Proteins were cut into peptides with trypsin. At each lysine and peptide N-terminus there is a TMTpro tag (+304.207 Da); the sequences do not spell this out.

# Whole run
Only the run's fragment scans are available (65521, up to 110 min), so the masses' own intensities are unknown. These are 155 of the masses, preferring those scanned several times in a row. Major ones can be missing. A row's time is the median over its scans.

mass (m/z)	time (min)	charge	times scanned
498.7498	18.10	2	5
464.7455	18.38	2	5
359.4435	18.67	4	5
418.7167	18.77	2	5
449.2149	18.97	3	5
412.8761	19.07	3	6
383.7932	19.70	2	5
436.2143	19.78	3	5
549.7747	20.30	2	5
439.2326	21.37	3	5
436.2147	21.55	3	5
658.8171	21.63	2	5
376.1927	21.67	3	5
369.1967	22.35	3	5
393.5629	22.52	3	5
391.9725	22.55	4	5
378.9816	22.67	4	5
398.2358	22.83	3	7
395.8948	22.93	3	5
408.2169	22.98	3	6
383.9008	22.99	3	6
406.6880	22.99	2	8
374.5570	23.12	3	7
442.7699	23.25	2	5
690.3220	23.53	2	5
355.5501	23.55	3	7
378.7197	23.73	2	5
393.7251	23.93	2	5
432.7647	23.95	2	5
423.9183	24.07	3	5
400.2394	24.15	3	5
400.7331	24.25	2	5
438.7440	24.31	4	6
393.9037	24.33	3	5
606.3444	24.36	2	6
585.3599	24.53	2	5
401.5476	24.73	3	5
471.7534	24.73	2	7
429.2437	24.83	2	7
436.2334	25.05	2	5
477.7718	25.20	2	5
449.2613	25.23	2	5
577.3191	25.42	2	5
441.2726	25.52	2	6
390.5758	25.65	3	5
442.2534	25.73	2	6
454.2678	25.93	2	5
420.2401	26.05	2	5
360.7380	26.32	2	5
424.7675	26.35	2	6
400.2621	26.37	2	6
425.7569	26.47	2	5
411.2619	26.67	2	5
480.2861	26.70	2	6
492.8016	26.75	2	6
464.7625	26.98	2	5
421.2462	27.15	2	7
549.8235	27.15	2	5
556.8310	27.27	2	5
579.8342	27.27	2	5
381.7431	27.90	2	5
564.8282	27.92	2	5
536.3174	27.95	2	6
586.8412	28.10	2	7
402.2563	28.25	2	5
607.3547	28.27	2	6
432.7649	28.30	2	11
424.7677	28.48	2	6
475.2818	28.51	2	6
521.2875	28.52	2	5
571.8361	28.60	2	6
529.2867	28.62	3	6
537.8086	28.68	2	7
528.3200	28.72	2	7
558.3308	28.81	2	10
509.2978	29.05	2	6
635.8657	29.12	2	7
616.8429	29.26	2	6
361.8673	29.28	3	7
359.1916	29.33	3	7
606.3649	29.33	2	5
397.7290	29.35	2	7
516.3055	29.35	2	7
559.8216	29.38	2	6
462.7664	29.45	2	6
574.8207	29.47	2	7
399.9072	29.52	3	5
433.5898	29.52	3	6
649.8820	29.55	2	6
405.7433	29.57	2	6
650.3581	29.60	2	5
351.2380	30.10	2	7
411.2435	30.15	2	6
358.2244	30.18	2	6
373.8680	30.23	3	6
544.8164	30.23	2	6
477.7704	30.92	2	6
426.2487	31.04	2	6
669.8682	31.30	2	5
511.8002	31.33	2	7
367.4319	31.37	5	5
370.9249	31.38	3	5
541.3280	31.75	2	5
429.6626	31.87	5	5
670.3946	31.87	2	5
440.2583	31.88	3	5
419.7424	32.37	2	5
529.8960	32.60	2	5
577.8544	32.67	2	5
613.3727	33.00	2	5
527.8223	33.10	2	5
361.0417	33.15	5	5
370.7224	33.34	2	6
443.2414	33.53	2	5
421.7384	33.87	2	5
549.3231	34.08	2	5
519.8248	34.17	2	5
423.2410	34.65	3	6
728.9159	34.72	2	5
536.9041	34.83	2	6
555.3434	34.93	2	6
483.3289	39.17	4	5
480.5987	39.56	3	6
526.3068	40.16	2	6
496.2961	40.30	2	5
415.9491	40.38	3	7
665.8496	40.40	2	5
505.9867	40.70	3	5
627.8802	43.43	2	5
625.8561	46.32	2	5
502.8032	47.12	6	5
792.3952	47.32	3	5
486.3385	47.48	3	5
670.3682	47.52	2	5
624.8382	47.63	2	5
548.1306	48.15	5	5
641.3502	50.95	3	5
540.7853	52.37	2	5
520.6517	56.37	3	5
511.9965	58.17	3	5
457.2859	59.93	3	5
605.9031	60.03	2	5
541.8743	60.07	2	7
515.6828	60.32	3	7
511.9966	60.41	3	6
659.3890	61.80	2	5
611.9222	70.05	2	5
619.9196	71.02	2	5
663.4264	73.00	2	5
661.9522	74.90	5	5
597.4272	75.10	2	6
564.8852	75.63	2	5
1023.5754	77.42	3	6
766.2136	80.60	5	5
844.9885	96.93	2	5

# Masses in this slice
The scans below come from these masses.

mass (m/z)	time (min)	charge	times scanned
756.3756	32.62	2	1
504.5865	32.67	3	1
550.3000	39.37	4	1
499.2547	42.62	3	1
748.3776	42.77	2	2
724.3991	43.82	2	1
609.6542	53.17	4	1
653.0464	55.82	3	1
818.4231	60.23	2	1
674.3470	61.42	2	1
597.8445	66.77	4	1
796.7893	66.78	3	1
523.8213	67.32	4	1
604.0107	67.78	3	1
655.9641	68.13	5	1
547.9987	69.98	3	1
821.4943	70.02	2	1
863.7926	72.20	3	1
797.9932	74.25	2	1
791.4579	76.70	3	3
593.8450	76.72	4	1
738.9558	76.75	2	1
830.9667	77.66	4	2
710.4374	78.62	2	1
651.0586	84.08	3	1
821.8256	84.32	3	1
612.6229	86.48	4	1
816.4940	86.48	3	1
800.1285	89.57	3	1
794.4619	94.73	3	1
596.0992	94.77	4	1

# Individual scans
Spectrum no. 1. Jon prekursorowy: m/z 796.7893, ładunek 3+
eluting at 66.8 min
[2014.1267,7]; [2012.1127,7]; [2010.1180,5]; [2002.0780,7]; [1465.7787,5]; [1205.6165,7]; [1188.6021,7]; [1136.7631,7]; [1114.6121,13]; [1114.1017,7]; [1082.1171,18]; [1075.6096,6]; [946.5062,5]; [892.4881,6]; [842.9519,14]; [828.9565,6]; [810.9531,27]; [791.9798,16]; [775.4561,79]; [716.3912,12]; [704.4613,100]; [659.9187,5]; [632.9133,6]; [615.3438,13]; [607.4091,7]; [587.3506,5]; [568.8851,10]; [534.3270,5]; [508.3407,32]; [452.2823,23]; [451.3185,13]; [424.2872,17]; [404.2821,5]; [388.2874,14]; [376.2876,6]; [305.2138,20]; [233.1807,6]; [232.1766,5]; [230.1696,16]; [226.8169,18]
Proposed peptides:
1. FYTM(+15.99)FNQKPVGK (99%)
Peak annotations:
- whole tag, 305.2138
- a(1), 424.2872
- y(1), 451.3185
- b(1), 452.2823
- y(2), 508.3407
- y(5)++, 568.8851
- a(2), 587.3506
- y(3), 607.4091
- b(2), 615.3438
- y(6)++, 632.9133
- y(4), 704.4613
- b(3), 716.3912
- p-CH4SO+++, 775.4561
- b(8)++, 842.9519
- y(5), 1136.7631
- b(7)-CH4SO, 1188.6021

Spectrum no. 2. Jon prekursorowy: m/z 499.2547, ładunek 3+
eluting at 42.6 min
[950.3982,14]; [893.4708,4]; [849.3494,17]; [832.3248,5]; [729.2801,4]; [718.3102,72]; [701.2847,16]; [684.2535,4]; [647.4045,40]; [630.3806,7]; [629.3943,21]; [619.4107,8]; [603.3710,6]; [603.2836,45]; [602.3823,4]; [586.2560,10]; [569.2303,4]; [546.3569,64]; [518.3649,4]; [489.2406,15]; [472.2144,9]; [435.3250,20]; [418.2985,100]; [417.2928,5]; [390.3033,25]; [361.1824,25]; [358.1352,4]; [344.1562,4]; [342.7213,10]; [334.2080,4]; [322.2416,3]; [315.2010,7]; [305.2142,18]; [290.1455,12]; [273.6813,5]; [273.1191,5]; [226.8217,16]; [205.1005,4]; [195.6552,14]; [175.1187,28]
Proposed peptides:
1. IQTMDNQADR (99%)
Peak annotations:
- y(1), 175.1187
- y(2)-NH3, 273.1191
- y(2), 290.1455
- whole tag, 305.2142
- y(3)-NH3, 344.1562
- int. DNQ, 358.1352
- y(3), 361.1824
- a(1), 390.3033
- b(1), 418.2985
- y(4)-NH3, 472.2144
- y(4), 489.2406
- a(2), 518.3649
- b(2), 546.3569
- y(5)-NH3, 586.2560
- y(5), 603.2836
- a(3), 619.4107
- b(3)-H2O, 629.3943
- b(3)-NH3, 630.3806
- b(3), 647.4045
- y(6)-NH3, 701.2847
- y(6), 718.3102
- y(7)-NH3, 832.3248
- y(7), 849.3494
- b(5), 893.4708
- y(8), 950.3982

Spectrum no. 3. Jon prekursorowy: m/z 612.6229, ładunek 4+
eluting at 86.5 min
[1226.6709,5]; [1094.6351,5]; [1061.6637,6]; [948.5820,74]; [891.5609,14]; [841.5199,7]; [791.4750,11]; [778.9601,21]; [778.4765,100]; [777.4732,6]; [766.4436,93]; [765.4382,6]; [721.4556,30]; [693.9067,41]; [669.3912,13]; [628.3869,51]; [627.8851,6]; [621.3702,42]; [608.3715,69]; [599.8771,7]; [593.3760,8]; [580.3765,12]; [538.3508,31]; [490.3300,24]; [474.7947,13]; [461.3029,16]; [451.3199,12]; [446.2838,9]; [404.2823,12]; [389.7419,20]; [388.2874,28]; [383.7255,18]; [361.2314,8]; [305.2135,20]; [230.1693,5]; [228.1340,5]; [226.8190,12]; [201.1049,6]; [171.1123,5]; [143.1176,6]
Proposed peptides:
1. VGFIGLGIMGKPMSK (99%)
Peak annotations:
- int. IG-CO, 143.1176
- int. IG, 171.1123
- int. GLG, 228.1340
- whole tag, 305.2135
- y(4)++, 383.7255
- b(1), 404.2823
- y(1), 451.3199
- b(2), 461.3029
- int. GK, 490.3300
- y(2), 538.3508
- a(3), 580.3765
- y(5)++, 599.8771
- b(3), 608.3715
- int. MGK, 621.3702
- y(6)++, 628.3869
- y(3), 669.3912
- y(7)++, 693.9067
- b(4), 721.4556
- y(4), 766.4436
- b(5), 778.4765
- y(9)++, 778.9601
- b(11)++, 841.5199
- b(6), 891.5609
- b(7), 948.5820
- b(8), 1061.6637

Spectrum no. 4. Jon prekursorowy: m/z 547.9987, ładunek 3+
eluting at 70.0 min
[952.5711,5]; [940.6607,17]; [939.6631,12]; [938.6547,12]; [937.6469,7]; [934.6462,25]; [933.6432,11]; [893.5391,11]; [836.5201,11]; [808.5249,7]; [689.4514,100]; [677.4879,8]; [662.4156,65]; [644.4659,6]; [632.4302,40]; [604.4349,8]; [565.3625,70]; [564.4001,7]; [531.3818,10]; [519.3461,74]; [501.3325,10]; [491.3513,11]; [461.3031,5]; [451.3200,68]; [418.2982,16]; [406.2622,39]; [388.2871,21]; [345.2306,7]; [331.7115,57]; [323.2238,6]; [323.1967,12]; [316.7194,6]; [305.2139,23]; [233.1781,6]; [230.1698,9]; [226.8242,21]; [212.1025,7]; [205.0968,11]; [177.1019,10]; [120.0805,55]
Proposed peptides:
1. TIIGFGSPNK (99%)
Peak annotations:
- immonium F, 120.0805
- int. GF-CO, 177.1019
- int. GF, 205.0968
- int. PN, 212.1025
- whole tag, 305.2139
- y(3)-NH3++, 323.1967
- y(3)++, 331.7115
- b(1), 406.2622
- y(1), 451.3200
- a(2), 491.3513
- b(2)-H2O, 501.3325
- b(2), 519.3461
- y(2), 565.3625
- a(3), 604.4349
- b(3), 632.4302
- y(3), 662.4156
- b(4), 689.4514
- a(5), 808.5249
- b(5), 836.5201
- b(6), 893.5391

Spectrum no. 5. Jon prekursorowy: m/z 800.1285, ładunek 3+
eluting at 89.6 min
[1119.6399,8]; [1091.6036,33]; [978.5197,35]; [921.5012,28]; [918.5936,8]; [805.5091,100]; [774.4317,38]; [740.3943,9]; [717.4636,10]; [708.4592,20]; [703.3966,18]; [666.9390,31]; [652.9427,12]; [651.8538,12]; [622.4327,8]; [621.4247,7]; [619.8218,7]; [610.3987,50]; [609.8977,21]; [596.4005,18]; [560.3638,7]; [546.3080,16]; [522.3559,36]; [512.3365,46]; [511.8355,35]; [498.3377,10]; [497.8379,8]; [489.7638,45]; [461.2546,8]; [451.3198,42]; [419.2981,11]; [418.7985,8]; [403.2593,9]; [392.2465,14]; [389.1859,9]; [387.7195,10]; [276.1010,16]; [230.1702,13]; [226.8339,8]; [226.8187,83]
Proposed peptides:
1. SPVDAFGLM(+15.99)QLLPSVAK at M+1 (99%)
Peak annotations:
- int. M(+15.99)Q, 276.1010
- int. LM(+15.99)Q, 389.1859
- b(1), 392.2465
- y(5)++, 403.2593
- y(1), 451.3198
- y(2), 522.3559
- y(3), 621.4247
- y(3) isotope, 622.4327
- b(4), 703.3966
- y(4), 708.4592
- b(5), 774.4317
- y(5), 805.5091
- y(6), 918.5936
- b(6), 921.5012
- b(7), 978.5197
- b(8), 1091.6036

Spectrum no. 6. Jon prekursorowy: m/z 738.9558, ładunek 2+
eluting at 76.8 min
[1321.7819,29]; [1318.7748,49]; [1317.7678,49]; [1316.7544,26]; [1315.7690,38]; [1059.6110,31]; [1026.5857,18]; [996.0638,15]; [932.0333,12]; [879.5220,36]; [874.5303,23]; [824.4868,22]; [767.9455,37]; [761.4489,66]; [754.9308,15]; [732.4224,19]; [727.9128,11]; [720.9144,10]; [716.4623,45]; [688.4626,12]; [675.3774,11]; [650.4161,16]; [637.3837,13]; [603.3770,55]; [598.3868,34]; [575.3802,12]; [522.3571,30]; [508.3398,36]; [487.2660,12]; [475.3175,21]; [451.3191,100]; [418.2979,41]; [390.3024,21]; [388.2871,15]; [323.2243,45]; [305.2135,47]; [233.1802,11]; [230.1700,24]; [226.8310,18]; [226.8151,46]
Proposed peptides:
1. LGQIYFK (99%)
Peak annotations:
- whole tag, 305.2135
- a(1), 390.3024
- b(1), 418.2979
- y(1), 451.3191
- b(2), 475.3175
- a(3), 575.3802
- y(2), 598.3868
- b(3), 603.3770
- a(4), 688.4626
- b(4), 716.4623
- y(3), 761.4489
- y(4), 874.5303
- b(5), 879.5220
- b(6), 1026.5857
- y(6), 1059.6110

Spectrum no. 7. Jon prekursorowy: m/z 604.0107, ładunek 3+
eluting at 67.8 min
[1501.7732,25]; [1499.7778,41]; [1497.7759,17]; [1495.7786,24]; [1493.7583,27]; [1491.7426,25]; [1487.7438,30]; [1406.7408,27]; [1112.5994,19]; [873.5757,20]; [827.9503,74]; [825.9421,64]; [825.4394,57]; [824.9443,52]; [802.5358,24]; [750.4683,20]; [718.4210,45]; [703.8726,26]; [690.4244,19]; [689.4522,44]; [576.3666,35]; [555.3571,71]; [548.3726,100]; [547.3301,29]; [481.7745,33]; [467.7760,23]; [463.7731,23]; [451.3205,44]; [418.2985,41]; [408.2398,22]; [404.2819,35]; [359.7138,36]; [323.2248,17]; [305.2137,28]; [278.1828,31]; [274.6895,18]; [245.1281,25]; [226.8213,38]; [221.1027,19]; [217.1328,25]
Proposed peptides:
1. VFFGETMSKR (40%)
Peak annotations:
- whole tag, 305.2137
- b(1), 404.2819
- y(5)++, 463.7731
- y(9)++, 703.8726
- y(7), 1112.5994
- y(9), 1406.7408

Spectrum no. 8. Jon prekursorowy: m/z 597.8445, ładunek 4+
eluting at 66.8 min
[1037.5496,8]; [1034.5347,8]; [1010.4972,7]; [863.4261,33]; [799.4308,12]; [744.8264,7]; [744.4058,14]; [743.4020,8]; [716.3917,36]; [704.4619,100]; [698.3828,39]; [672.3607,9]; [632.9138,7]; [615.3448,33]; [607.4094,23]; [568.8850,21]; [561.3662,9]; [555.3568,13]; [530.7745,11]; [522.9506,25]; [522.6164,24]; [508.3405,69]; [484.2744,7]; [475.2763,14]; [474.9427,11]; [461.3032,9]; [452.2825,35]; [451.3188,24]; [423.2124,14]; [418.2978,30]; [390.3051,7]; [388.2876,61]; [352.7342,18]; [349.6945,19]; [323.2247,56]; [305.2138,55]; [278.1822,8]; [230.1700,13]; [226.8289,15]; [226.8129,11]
The same neutral mass as scan 1, in a different charge state and at about the same time. Recurring here: that scan's b(2), b(3), y(1), y(2), y(3), y(4), y(5)++ and y(6)++.
Proposed peptides:
1. FYTM(+15.99)FNQKPVGK (99%)
Peak annotations:
- whole tag, 305.2138
- y(4)++, 352.7342
- y(1), 451.3188
- b(1), 452.2825
- y(2), 508.3405
- int. QK, 561.3662
- y(5)++, 568.8850
- y(3), 607.4094
- b(2), 615.3448
- y(6)++, 632.9138
- b(3)-H2O, 698.3828
- y(4), 704.4619
- b(3), 716.3917
- b(4)-CH4SO, 799.4308
- b(4), 863.4261
- b(5), 1010.4972

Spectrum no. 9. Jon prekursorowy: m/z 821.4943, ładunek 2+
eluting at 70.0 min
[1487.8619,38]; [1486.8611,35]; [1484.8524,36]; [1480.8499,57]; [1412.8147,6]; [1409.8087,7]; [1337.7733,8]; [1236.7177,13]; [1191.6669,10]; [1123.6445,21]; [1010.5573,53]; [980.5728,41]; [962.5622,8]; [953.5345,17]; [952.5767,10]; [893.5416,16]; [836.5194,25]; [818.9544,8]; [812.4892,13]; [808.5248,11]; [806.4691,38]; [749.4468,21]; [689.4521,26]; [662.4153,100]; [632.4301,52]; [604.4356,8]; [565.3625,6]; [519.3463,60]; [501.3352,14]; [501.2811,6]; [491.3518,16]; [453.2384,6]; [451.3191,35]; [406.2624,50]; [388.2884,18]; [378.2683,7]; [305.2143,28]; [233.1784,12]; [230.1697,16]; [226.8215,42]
Same neutral mass as scan 4, in a different charge state and at about the same time. The peaks in common include that scan's b(2), b(3), b(4), b(5), b(6), y(1), y(2) and y(3).
Proposed peptides:
1. TIIGFGSPNK (99%)
Peak annotations:
- whole tag, 305.2143
- a(1), 378.2683
- b(1), 406.2624
- y(1), 451.3191
- a(2), 491.3518
- b(2)-H2O, 501.3352
- b(2), 519.3463
- y(2), 565.3625
- a(3), 604.4356
- b(3), 632.4301
- y(3), 662.4153
- b(4), 689.4521
- y(4), 749.4468
- y(5), 806.4691
- a(5), 808.5248
- p-H2O++, 812.4892
- b(5), 836.5194
- b(6), 893.5416
- a(7), 952.5767
- y(6), 953.5345
- b(7)-H2O, 962.5622
- b(7), 980.5728
- y(7), 1010.5573
- y(8), 1123.6445
- b(9), 1191.6669
- y(9), 1236.7177

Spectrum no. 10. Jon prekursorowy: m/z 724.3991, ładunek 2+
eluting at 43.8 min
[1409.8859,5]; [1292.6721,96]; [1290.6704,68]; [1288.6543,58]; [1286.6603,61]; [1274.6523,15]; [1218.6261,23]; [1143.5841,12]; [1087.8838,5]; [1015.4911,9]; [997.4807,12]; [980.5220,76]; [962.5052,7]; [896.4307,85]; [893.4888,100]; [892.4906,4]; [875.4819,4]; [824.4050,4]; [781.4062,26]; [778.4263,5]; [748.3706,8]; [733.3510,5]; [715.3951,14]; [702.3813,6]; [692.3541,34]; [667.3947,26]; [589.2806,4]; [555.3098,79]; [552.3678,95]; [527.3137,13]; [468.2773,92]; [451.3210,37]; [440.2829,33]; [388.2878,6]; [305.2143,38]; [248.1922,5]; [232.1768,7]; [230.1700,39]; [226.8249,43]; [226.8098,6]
Proposed peptides:
1. YSPEDTK (99%)
Peak annotations:
- whole tag, 305.2143
- a(1), 440.2829
- y(1), 451.3210
- b(1), 468.2773
- a(2), 527.3137
- y(2), 552.3678
- b(2), 555.3098
- y(3), 667.3947
- p-H2O++, 715.3951
- y(4)-H2O, 778.4263
- b(4), 781.4062
- y(5)-H2O, 875.4819
- y(5), 893.4888
- b(5), 896.4307
- y(6)-H2O, 962.5052
- y(6), 980.5220
- b(6), 997.4807

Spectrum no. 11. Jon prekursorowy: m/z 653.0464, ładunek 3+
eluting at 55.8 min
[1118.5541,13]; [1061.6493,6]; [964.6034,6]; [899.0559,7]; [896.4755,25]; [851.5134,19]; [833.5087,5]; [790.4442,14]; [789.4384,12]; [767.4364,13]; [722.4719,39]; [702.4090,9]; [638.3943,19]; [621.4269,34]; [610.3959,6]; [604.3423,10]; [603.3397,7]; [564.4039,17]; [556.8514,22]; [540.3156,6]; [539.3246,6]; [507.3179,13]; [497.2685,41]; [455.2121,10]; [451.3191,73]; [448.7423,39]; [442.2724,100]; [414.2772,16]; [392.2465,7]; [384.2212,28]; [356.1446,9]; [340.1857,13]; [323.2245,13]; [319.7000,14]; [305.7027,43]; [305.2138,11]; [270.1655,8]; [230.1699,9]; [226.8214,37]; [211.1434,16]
Proposed peptides:
1. HPVEEPLQ(+0.98)TGIK (99%)
Peak annotations:
- int. PL, 211.1434
- b(2)++, 270.1655
- whole tag, 305.2138
- b(3)++, 319.7000
- int. EPL, 340.1857
- int. EEP, 356.1446
- b(4)++, 384.2212
- a(1), 414.2772
- b(1), 442.2724
- b(5)++, 448.7423
- y(1), 451.3191
- int. PVEE, 455.2121
- b(6)++, 497.2685
- b(2), 539.3246
- y(2), 564.4039
- a(3), 610.3959
- y(3), 621.4269
- b(3), 638.3943
- y(4), 722.4719
- b(4), 767.4364
- y(5)-H2O, 833.5087
- y(5), 851.5134
- b(5), 896.4755
- y(6), 964.6034
- y(7), 1061.6493

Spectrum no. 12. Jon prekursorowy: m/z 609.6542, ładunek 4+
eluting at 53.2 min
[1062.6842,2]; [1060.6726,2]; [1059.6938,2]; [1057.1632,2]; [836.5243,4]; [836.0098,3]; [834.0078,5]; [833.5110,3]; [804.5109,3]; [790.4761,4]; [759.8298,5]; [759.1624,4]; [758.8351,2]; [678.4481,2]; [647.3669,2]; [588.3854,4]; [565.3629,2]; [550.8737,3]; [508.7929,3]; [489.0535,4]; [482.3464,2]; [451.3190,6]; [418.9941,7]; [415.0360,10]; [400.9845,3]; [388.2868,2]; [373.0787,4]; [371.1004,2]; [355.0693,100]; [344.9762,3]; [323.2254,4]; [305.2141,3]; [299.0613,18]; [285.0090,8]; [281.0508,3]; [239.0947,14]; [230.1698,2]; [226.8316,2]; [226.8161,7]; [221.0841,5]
Proposed peptides:
1. KLIHIKPQGGK (90%)
Peak annotations:
- whole tag, 305.2141
- y(1), 451.3190
- b(3)++, 482.3464
- b(4)++, 550.8737
- y(3), 565.3629
- y(5), 790.4761

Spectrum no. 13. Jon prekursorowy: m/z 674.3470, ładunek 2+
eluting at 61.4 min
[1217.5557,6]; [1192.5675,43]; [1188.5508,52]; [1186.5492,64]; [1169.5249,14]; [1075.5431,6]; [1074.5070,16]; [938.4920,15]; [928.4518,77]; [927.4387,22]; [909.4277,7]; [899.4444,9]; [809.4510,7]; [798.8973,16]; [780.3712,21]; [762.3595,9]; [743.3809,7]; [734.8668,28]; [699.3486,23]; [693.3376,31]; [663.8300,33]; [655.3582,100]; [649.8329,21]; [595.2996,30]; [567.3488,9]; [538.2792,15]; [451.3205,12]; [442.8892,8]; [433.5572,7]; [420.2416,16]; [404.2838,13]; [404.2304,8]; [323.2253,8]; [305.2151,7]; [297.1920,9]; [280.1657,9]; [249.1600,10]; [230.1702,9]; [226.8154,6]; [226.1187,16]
Proposed peptides:
1. DTGDSFFVR (99%)
Peak annotations:
- whole tag, 305.2151
- y(3)-NH3, 404.2304
- b(1), 420.2416
- y(5), 655.3582
- b(4), 693.3376
- b(5)-H2O, 762.3595
- b(5), 780.3712
- a(6), 899.4444
- b(6)-H2O, 909.4277
- b(6), 927.4387
- y(8), 928.4518
- b(7), 1074.5070

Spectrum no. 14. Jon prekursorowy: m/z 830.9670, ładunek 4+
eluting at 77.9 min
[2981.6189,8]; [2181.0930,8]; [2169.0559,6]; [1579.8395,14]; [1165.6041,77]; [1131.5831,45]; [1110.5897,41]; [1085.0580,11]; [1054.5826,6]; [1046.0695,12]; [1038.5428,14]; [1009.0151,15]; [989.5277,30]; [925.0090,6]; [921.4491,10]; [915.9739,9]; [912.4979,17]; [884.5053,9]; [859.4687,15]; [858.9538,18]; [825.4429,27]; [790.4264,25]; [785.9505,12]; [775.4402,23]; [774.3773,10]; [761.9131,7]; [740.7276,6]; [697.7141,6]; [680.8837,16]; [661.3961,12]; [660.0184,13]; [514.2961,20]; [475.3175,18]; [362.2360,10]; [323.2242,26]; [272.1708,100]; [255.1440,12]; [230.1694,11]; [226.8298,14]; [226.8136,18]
Proposed peptides: not identified

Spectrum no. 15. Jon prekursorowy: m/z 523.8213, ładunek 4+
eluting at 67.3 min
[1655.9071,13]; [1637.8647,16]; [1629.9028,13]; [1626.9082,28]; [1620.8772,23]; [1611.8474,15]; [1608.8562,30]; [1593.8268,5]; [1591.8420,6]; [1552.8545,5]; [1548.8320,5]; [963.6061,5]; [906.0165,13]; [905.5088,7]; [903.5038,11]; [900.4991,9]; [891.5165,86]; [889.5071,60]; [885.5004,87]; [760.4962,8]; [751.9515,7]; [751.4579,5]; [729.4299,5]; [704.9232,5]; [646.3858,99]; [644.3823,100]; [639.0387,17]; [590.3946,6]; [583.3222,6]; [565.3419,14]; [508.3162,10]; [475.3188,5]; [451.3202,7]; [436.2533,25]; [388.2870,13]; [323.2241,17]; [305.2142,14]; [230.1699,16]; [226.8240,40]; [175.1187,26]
Proposed peptides:
1. MFKNWGLKR (85%)
Peak annotations:
- y(1), 175.1187
- whole tag, 305.2142
- b(1), 436.2533
- b(3)++, 508.3162
- b(4)++, 565.3419
- b(2), 583.3222
- y(2)-NH3, 590.3946
- y(4)-NH3, 760.4962
- y(5), 963.6061

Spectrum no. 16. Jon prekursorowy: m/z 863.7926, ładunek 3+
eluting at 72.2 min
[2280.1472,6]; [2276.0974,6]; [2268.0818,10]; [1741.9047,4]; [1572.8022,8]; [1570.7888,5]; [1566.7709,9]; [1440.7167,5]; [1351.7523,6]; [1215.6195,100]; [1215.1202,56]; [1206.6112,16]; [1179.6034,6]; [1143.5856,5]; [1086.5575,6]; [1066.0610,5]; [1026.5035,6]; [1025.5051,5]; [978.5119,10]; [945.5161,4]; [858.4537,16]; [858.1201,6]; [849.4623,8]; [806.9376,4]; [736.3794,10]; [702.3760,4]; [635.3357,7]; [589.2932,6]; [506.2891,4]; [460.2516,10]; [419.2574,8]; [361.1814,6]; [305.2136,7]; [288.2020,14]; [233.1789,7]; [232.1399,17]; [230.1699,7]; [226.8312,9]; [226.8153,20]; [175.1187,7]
Proposed peptides:
1. NSETLENFSEKLEVEGR (99%)
Peak annotations:
- y(1), 175.1187
- y(2), 232.1399
- whole tag, 305.2136
- y(3), 361.1814
- b(1), 419.2574
- y(4), 460.2516
- b(2), 506.2891
- y(5), 589.2932
- b(3), 635.3357
- y(6), 702.3760
- b(4), 736.3794
- b(5), 849.4623
- p-NH3+++, 858.1201
- p-NH3+++ isotope, 858.4537
- b(6), 978.5119

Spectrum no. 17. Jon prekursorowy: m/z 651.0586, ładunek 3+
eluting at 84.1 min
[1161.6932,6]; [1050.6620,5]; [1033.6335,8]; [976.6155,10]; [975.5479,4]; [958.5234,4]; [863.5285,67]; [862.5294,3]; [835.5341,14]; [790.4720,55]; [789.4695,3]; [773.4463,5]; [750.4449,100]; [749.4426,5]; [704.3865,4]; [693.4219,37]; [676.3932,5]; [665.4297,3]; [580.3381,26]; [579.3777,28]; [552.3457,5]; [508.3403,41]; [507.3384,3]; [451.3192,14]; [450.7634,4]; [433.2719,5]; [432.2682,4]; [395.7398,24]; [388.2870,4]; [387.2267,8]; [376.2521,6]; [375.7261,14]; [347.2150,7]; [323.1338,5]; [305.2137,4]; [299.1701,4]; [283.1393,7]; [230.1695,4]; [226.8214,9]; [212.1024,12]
Proposed peptides:
1. AGFLGLIGQPNAGK (99%)
Peak annotations:
- int. PN, 212.1024
- int. GQP, 283.1393
- int. IGQ, 299.1701
- whole tag, 305.2137
- y(4)++, 347.2150
- b(1), 376.2521
- y(5)-NH3++, 387.2267
- y(5)++, 395.7398
- b(2), 433.2719
- y(1), 451.3192
- y(2), 508.3403
- a(3), 552.3457
- y(3), 579.3777
- b(3), 580.3381
- a(4), 665.4297
- y(4)-NH3, 676.3932
- b(4), 693.4219
- b(5), 750.4449
- y(5)-NH3, 773.4463
- y(5), 790.4720
- a(6), 835.5341
- b(6), 863.5285
- y(7)-NH3, 958.5234
- y(7), 975.5479
- b(7), 976.6155
- b(8), 1033.6335
- b(9), 1161.6932

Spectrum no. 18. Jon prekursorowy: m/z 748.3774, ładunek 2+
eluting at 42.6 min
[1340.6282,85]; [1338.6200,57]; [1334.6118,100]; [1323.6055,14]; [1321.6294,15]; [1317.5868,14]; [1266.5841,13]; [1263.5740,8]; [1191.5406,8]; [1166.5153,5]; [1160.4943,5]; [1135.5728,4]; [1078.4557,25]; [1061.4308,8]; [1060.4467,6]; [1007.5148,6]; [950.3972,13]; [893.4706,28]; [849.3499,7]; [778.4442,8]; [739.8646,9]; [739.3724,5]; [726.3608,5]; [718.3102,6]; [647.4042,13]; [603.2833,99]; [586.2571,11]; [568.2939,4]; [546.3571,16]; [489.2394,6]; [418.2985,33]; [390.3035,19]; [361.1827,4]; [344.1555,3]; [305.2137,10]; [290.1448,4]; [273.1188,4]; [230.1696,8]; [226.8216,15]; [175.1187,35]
Same neutral mass as scan 2, in a different charge state and at about the same time. Recurring here: that scan's y(1), y(2), y(3), y(4), y(5), y(6), y(7) and y(8).
Proposed peptides:
1. IQTMDNQADR (99%)
Peak annotations:
- y(1), 175.1187
- y(2)-NH3, 273.1188
- y(2), 290.1448
- whole tag, 305.2137
- y(3)-NH3, 344.1555
- y(3), 361.1827
- a(1), 390.3035
- b(1), 418.2985
- y(4), 489.2394
- b(2), 546.3571
- y(5)-NH3, 586.2571
- y(5), 603.2833
- b(3), 647.4042
- y(6), 718.3102
- p-H2O++, 739.3724
- p-NH3++, 739.8646
- b(4), 778.4442
- y(7), 849.3499
- b(5), 893.4706
- y(8), 950.3972
- b(6), 1007.5148
- y(9)-H2O, 1060.4467
- y(9)-NH3, 1061.4308
- y(9), 1078.4557
- b(7), 1135.5728
- b(9), 1321.6294

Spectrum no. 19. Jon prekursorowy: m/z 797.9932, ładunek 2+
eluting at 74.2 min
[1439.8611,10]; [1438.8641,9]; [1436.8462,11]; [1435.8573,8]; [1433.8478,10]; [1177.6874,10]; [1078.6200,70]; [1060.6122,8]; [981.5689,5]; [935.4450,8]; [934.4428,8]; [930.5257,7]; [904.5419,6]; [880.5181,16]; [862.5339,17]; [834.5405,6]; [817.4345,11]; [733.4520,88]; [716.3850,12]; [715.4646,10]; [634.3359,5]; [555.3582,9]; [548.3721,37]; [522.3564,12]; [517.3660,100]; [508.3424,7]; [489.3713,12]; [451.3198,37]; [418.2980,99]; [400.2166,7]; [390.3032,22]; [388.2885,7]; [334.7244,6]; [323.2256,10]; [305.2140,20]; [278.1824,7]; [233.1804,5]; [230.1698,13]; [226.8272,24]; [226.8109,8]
Proposed peptides:
1. LVPTFPNAK (99%)
Peak annotations:
- whole tag, 305.2140
- a(1), 390.3032
- b(1), 418.2980
- y(1), 451.3198
- a(2), 489.3713
- b(2), 517.3660
- y(2), 522.3564
- b(4), 715.4646
- y(4), 733.4520
- a(5), 834.5405
- b(5), 862.5339
- y(5), 880.5181
- y(6), 981.5689
- y(7)-H2O, 1060.6122
- y(7), 1078.6200
- y(8), 1177.6874

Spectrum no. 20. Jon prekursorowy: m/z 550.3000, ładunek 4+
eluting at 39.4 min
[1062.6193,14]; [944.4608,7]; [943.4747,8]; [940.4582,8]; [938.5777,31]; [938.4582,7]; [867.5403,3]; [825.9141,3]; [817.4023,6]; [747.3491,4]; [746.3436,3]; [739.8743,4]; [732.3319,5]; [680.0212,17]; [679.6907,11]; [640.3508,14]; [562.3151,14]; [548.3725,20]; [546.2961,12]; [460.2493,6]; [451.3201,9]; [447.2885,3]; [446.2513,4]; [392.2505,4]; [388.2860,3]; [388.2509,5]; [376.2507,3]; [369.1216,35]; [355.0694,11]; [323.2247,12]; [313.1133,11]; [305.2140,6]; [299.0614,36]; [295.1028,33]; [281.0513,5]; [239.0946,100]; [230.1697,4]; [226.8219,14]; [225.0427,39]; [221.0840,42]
Proposed peptides:
1. AADNSRPFSERDPK (85%)
Peak annotations:
- whole tag, 305.2140
- b(1), 376.2507
- b(2), 447.2885
- y(1), 451.3201
- b(6)++, 460.2493
- y(11)+++, 546.2961
- y(2), 548.3725
- b(3), 562.3151
- y(8)++, 640.3508
- b(12)-NH3++, 817.4023
- b(12)++, 825.9141

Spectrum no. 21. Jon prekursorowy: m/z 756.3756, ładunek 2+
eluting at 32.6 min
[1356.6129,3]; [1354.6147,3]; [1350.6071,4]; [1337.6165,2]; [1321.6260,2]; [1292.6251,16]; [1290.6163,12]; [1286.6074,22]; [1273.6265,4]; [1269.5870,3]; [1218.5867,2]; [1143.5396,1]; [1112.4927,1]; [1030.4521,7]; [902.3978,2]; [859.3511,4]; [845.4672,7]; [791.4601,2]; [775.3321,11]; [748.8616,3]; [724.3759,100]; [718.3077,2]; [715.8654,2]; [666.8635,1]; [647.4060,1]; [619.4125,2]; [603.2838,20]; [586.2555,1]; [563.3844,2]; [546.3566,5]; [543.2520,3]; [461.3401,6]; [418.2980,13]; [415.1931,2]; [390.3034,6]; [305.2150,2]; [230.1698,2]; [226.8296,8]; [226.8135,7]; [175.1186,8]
Against scan 2, this peptide measures about 15.99 Da heavier. The peaks in common include that scan's b(1), b(2), b(3), y(1), y(5) and y(6).
Proposed peptides:
1. IQTM(+15.99)DNQADR (99%)
Peak annotations:
- y(1), 175.1186
- whole tag, 305.2150
- a(1), 390.3034
- b(1), 418.2980
- b(2), 546.3566
- y(5)-NH3, 586.2555
- y(5), 603.2838
- a(3), 619.4125
- b(3), 647.4060
- y(6), 718.3077
- p-CH4SO++, 724.3759
- b(5)-CH4SO, 845.4672
- y(8)-CH4SO, 902.3978
- y(9)-CH4SO, 1030.4521
- b(9)-CH4SO, 1273.6265

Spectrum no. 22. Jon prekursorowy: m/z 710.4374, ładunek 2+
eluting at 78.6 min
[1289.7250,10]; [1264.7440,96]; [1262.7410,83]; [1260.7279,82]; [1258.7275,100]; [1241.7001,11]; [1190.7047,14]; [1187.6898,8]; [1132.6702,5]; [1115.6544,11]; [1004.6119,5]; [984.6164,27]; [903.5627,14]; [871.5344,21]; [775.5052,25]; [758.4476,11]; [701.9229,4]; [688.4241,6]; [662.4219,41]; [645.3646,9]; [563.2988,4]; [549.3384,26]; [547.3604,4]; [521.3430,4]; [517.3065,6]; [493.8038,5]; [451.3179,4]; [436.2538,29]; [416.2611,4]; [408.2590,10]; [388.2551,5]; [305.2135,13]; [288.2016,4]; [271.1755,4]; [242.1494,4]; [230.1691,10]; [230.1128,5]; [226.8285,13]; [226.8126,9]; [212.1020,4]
Proposed peptides:
1. MILLQTQLR (99%)
Peak annotations:
- y(2)-NH3, 271.1755
- y(2), 288.2016
- whole tag, 305.2135
- a(1), 408.2590
- y(3), 416.2611
- b(1), 436.2538
- y(4), 517.3065
- a(2), 521.3430
- b(2), 549.3384
- y(5), 645.3646
- b(3), 662.4219
- p-NH3++, 701.9229
- y(6), 758.4476
- b(4), 775.5052
- y(7), 871.5344
- b(5), 903.5627
- y(8), 984.6164
- b(6), 1004.6119
- b(7), 1132.6702

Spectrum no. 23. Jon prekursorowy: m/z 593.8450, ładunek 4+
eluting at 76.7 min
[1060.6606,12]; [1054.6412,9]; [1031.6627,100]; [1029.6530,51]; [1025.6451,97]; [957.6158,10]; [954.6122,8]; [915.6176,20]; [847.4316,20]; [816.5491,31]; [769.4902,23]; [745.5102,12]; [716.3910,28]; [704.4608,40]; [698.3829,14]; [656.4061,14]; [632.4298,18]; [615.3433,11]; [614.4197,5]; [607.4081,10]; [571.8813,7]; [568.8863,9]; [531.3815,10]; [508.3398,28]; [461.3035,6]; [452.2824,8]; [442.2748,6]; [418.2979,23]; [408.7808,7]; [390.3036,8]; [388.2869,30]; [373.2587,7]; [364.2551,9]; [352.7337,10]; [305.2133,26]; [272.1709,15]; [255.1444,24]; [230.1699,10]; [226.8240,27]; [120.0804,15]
Compared with scan 1, this peptide measures about 16.00 Da lighter. The peaks in common include scan 1's b(1), b(2), b(3), y(2), y(3), y(4) and y(5)++.
Proposed peptides:
1. FYTMFNQKPVGK (99%)
Peak annotations:
- immonium F, 120.0804
- whole tag, 305.2133
- y(4)++, 352.7337
- b(1), 452.2824
- y(2), 508.3398
- y(5)++, 568.8863
- y(3), 607.4081
- b(2), 615.3433
- b(3)-H2O, 698.3829
- y(4), 704.4608
- b(3), 716.3910
- b(4), 847.4316
Looks chimeric with: LITIAVPR, charge 2, m/z 593.90; its peaks: y(2) 272.1709, y(4) 442.2748, b(2) 531.3815, b(3) 632.4298, y(6) 656.4061, b(4) 745.5102, y(7) 769.4902, b(5) 816.5491, b(6) 915.6176

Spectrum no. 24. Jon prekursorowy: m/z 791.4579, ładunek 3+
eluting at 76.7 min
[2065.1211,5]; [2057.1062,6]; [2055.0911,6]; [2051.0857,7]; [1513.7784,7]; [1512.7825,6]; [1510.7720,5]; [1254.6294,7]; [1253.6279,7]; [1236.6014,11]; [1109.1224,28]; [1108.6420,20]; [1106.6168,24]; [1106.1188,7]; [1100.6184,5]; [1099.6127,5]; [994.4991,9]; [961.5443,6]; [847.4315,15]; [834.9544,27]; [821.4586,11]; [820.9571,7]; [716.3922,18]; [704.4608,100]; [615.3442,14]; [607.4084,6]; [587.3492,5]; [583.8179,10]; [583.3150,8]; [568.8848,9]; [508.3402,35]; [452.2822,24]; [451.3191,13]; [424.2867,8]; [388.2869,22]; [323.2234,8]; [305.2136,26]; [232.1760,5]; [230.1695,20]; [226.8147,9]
Same neutral mass as scan 23, in a different charge state and at about the same time. Shared peaks include scan 23's b(1), b(2), b(3), b(4), y(2), y(3), y(4) and y(5)++.
Proposed peptides:
1. FYTMFNQKPVGK (99%)
Peak annotations:
- whole tag, 305.2136
- a(1), 424.2867
- y(1), 451.3191
- b(1), 452.2822
- y(2), 508.3402
- y(5)++, 568.8848
- a(2), 587.3492
- y(3), 607.4084
- b(2), 615.3442
- y(4), 704.4608
- b(3), 716.3922
- b(8)++, 834.9544
- b(4), 847.4315
- b(5), 994.4991
- b(7), 1236.6014

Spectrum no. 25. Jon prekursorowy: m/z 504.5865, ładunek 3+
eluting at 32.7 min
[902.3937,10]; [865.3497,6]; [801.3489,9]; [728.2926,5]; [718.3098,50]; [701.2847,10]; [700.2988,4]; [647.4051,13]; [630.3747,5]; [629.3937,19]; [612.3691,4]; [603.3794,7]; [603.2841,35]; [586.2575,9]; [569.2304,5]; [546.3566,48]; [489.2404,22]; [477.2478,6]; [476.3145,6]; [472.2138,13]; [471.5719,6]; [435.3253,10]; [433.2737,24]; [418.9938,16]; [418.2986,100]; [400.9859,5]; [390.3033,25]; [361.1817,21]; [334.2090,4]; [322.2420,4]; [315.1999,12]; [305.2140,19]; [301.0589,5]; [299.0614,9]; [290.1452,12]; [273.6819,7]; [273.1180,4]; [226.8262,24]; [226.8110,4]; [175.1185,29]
Same neutral mass as scan 21, at another charge and at about the same time. Recurring here: scan 21's b(1), b(2), b(3), y(1), y(5) and y(6).
Proposed peptides:
1. IQTM(+15.99)DNQADR (99%)
Peak annotations:
- y(1), 175.1185
- y(2)-NH3, 273.1180
- y(2), 290.1452
- whole tag, 305.2140
- y(3), 361.1817
- a(1), 390.3033
- b(1), 418.2986
- y(4)-NH3, 472.2138
- y(4), 489.2404
- b(2), 546.3566
- y(5)-NH3, 586.2575
- y(5), 603.2841
- b(3)-H2O, 629.3937
- b(3)-NH3, 630.3747
- b(3), 647.4051
- y(6)-H2O, 700.2988
- y(6)-NH3, 701.2847
- y(6), 718.3098
- y(7)-CH4SO, 801.3489
- y(7), 865.3497
- y(8)-CH4SO, 902.3937

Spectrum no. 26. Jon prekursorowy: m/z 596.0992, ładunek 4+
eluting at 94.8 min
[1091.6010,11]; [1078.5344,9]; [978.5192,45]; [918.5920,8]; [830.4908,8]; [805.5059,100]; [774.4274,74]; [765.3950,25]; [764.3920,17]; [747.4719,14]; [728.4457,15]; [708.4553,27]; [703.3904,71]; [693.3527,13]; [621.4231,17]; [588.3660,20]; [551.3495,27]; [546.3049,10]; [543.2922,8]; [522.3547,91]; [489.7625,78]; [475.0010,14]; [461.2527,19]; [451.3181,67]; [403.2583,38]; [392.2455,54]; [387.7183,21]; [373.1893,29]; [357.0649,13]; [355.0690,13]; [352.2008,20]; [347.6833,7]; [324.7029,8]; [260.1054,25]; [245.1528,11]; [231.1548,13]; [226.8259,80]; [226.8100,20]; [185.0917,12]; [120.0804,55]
Proposed peptides:
1. SPVDAFGLMQLLPSVAK (99%)
Peak annotations:
- immonium F, 120.0804
- int. PS, 185.0917
- int. MQ, 260.1054
- int. LMQ, 373.1893
- b(1), 392.2455
- y(5)++, 403.2583
- y(1), 451.3181
- y(2), 522.3547
- b(3), 588.3660
- y(3), 621.4231
- b(4), 703.3904
- y(4), 708.4553
- b(5), 774.4274
- y(5), 805.5059
- y(6), 918.5920
- b(7), 978.5192
- b(8), 1091.6010

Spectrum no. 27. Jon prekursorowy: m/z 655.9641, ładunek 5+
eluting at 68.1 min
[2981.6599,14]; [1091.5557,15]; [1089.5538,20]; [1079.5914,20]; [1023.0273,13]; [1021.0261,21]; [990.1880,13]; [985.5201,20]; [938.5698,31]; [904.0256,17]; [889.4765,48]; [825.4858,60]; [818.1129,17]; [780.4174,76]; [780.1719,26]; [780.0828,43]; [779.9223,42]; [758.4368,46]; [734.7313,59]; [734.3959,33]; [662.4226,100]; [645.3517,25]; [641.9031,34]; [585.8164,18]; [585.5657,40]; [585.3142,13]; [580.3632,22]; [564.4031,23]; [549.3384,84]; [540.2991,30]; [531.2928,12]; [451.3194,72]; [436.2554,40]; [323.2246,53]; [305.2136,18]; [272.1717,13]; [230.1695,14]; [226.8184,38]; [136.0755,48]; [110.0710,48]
Proposed peptides: none found

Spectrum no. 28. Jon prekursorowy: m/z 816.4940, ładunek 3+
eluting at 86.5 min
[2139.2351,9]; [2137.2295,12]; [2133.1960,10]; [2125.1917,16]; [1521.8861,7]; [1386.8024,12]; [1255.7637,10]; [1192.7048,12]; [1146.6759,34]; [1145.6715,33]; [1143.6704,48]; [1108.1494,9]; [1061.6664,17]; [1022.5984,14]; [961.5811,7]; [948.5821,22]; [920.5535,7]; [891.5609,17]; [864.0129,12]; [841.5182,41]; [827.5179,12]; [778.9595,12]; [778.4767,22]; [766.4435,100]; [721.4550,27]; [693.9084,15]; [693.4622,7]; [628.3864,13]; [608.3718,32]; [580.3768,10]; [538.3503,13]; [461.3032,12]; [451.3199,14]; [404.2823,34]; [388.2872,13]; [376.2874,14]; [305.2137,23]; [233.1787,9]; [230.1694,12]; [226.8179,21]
The same neutral mass as scan 3, at another charge and at about the same time. Shared peaks include that scan's b(8), b(11)++, y(1), y(2), y(4), y(6)++, y(7)++ and y(9)++.
Proposed peptides:
1. VGFIGLGIMGKPMSK (99%)
Peak annotations:
- whole tag, 305.2137
- a(1), 376.2874
- b(1), 404.2823
- y(1), 451.3199
- b(2), 461.3032
- y(2), 538.3503
- a(3), 580.3768
- b(3), 608.3718
- y(6)++, 628.3864
- a(4), 693.4622
- y(7)++, 693.9084
- b(4), 721.4550
- y(4), 766.4435
- b(5), 778.4767
- y(9)++, 778.9595
- b(11)++, 841.5182
- y(11)++, 864.0129
- b(6), 891.5609
- y(12)++, 920.5535
- b(7), 948.5821
- y(14)++, 1022.5984
- b(8), 1061.6664
- b(9), 1192.7048
- y(6), 1255.7637
- y(7), 1386.8024

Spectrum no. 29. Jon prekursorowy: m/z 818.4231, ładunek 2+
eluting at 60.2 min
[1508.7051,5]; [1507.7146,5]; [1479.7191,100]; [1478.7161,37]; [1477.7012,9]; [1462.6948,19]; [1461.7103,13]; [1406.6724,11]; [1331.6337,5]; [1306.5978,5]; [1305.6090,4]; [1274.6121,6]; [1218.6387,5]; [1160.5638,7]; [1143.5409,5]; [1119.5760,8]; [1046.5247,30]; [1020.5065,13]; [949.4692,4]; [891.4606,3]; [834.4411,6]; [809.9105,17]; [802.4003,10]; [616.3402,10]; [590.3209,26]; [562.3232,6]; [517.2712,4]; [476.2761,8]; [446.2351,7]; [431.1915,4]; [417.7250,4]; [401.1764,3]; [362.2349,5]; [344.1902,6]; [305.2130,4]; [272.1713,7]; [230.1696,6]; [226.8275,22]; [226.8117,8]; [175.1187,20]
Proposed peptides:
1. GNNPFGEVVQDR (99%)
Peak annotations:
- y(1), 175.1187
- whole tag, 305.2130
- b(1), 362.2349
- y(3)-NH3, 401.1764
- int. PFGE, 431.1915
- b(2), 476.2761
- y(4), 517.2712
- a(3), 562.3232
- b(3), 590.3209
- y(5), 616.3402
- y(7), 802.4003
- p-NH3++, 809.9105
- b(5), 834.4411
- b(6), 891.4606
- y(8), 949.4692
- b(7), 1020.5065
- y(9), 1046.5247
- b(8), 1119.5760
- y(10)-NH3, 1143.5409
- y(10), 1160.5638
- b(9), 1218.6387
- y(11), 1274.6121

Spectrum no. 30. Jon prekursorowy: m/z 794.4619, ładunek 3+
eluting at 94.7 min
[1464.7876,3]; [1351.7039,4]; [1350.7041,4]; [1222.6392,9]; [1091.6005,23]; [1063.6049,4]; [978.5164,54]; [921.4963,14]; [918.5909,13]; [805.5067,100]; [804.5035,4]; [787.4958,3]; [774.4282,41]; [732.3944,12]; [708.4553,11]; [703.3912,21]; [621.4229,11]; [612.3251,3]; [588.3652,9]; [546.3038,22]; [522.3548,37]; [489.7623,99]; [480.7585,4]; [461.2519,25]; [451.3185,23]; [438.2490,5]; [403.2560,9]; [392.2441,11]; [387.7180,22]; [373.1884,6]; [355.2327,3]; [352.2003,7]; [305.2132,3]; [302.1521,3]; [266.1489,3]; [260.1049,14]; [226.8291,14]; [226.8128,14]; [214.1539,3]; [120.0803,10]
The same neutral mass as scan 26, in a different charge state and at about the same time. Recurring here: that scan's b(8), y(1), y(2), y(3), y(4), y(5), y(5)++ and y(6).
Proposed peptides:
1. SPVDAFGLMQLLPSVAK (99%)
Peak annotations:
- immonium F, 120.0803
- int. MQ, 260.1049
- int. GLM, 302.1521
- whole tag, 305.2132
- int. QLL, 355.2327
- int. LMQ, 373.1884
- b(1), 392.2441
- y(5)++, 403.2560
- y(1), 451.3185
- y(2), 522.3548
- b(3), 588.3652
- y(3), 621.4229
- b(4), 703.3912
- y(4), 708.4553
- b(5), 774.4282
- y(5)-H2O, 787.4958
- y(5), 805.5067
- y(6), 918.5909
- b(6), 921.4963
- b(7), 978.5164
- a(8), 1063.6049
- b(8), 1091.6005
- b(9), 1222.6392
- b(10), 1350.7041
- b(10) isotope, 1351.7039

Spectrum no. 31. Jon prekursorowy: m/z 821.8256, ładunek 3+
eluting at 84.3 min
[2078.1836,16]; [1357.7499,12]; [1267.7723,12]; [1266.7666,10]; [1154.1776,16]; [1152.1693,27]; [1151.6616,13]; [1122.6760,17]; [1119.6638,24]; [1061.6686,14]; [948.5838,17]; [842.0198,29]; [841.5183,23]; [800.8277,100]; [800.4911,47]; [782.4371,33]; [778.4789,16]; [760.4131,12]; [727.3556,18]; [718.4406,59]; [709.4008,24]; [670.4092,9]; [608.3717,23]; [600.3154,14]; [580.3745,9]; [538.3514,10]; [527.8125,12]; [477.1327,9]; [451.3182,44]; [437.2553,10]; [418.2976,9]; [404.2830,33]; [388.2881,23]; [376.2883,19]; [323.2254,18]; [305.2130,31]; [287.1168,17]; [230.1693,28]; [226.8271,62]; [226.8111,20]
Compared with scan 3, this peptide measures about 15.99 Da heavier. The peaks in common include that scan's b(1), b(3), b(5), b(7), b(8), b(11)++, y(1) and y(2). Shifted by that mass: that scan's y(4) to 782.4371.
Proposed peptides:
1. VGFIGLGIMGKPM(+15.99)SK (99%)
Peak annotations:
- whole tag, 305.2130
- a(1), 376.2883
- b(1), 404.2830
- y(1), 451.3182
- y(2), 538.3514
- a(3), 580.3745
- b(3), 608.3717
- y(4)-CH4SO, 718.4406
- b(5), 778.4789
- y(4), 782.4371
- p-CH4SO+++, 800.4911
- p-CH4SO+++ isotope, 800.8277
- b(11)++, 841.5183
- b(11)++ isotope, 842.0198
- b(7), 948.5838
- b(8), 1061.6686

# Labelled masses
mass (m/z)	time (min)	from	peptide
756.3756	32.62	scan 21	IQTM(+15.99)DNQADR
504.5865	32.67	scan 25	IQTM(+15.99)DNQADR
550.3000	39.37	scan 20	AADNSRPFSERDPK
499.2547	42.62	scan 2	IQTMDNQADR
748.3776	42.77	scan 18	IQTMDNQADR
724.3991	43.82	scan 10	YSPEDTK
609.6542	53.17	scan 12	KLIHIKPQGGK
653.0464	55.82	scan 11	HPVEEPLQ(+0.98)TGIK
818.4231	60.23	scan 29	GNNPFGEVVQDR
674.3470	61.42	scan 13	DTGDSFFVR
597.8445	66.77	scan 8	FYTM(+15.99)FNQKPVGK
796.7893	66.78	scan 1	FYTM(+15.99)FNQKPVGK
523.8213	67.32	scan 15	MFKNWGLKR
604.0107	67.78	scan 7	VFFGETMSKR (only a guess)
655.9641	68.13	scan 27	unassigned
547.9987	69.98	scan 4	TIIGFGSPNK
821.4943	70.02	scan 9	TIIGFGSPNK
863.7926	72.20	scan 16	NSETLENFSEKLEVEGR
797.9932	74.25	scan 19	LVPTFPNAK
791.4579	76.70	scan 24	FYTMFNQKPVGK
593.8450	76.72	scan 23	FYTMFNQKPVGK
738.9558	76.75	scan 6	LGQIYFK
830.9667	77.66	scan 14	unassigned
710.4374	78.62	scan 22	MILLQTQLR
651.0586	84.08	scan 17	AGFLGLIGQPNAGK
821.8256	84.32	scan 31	VGFIGLGIMGKPM(+15.99)SK
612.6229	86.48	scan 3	VGFIGLGIMGKPMSK
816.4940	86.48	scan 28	VGFIGLGIMGKPMSK
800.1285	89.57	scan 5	SPVDAFGLM(+15.99)QLLPSVAK at M+1
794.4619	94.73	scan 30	SPVDAFGLMQLLPSVAK
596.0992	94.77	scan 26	SPVDAFGLMQLLPSVAK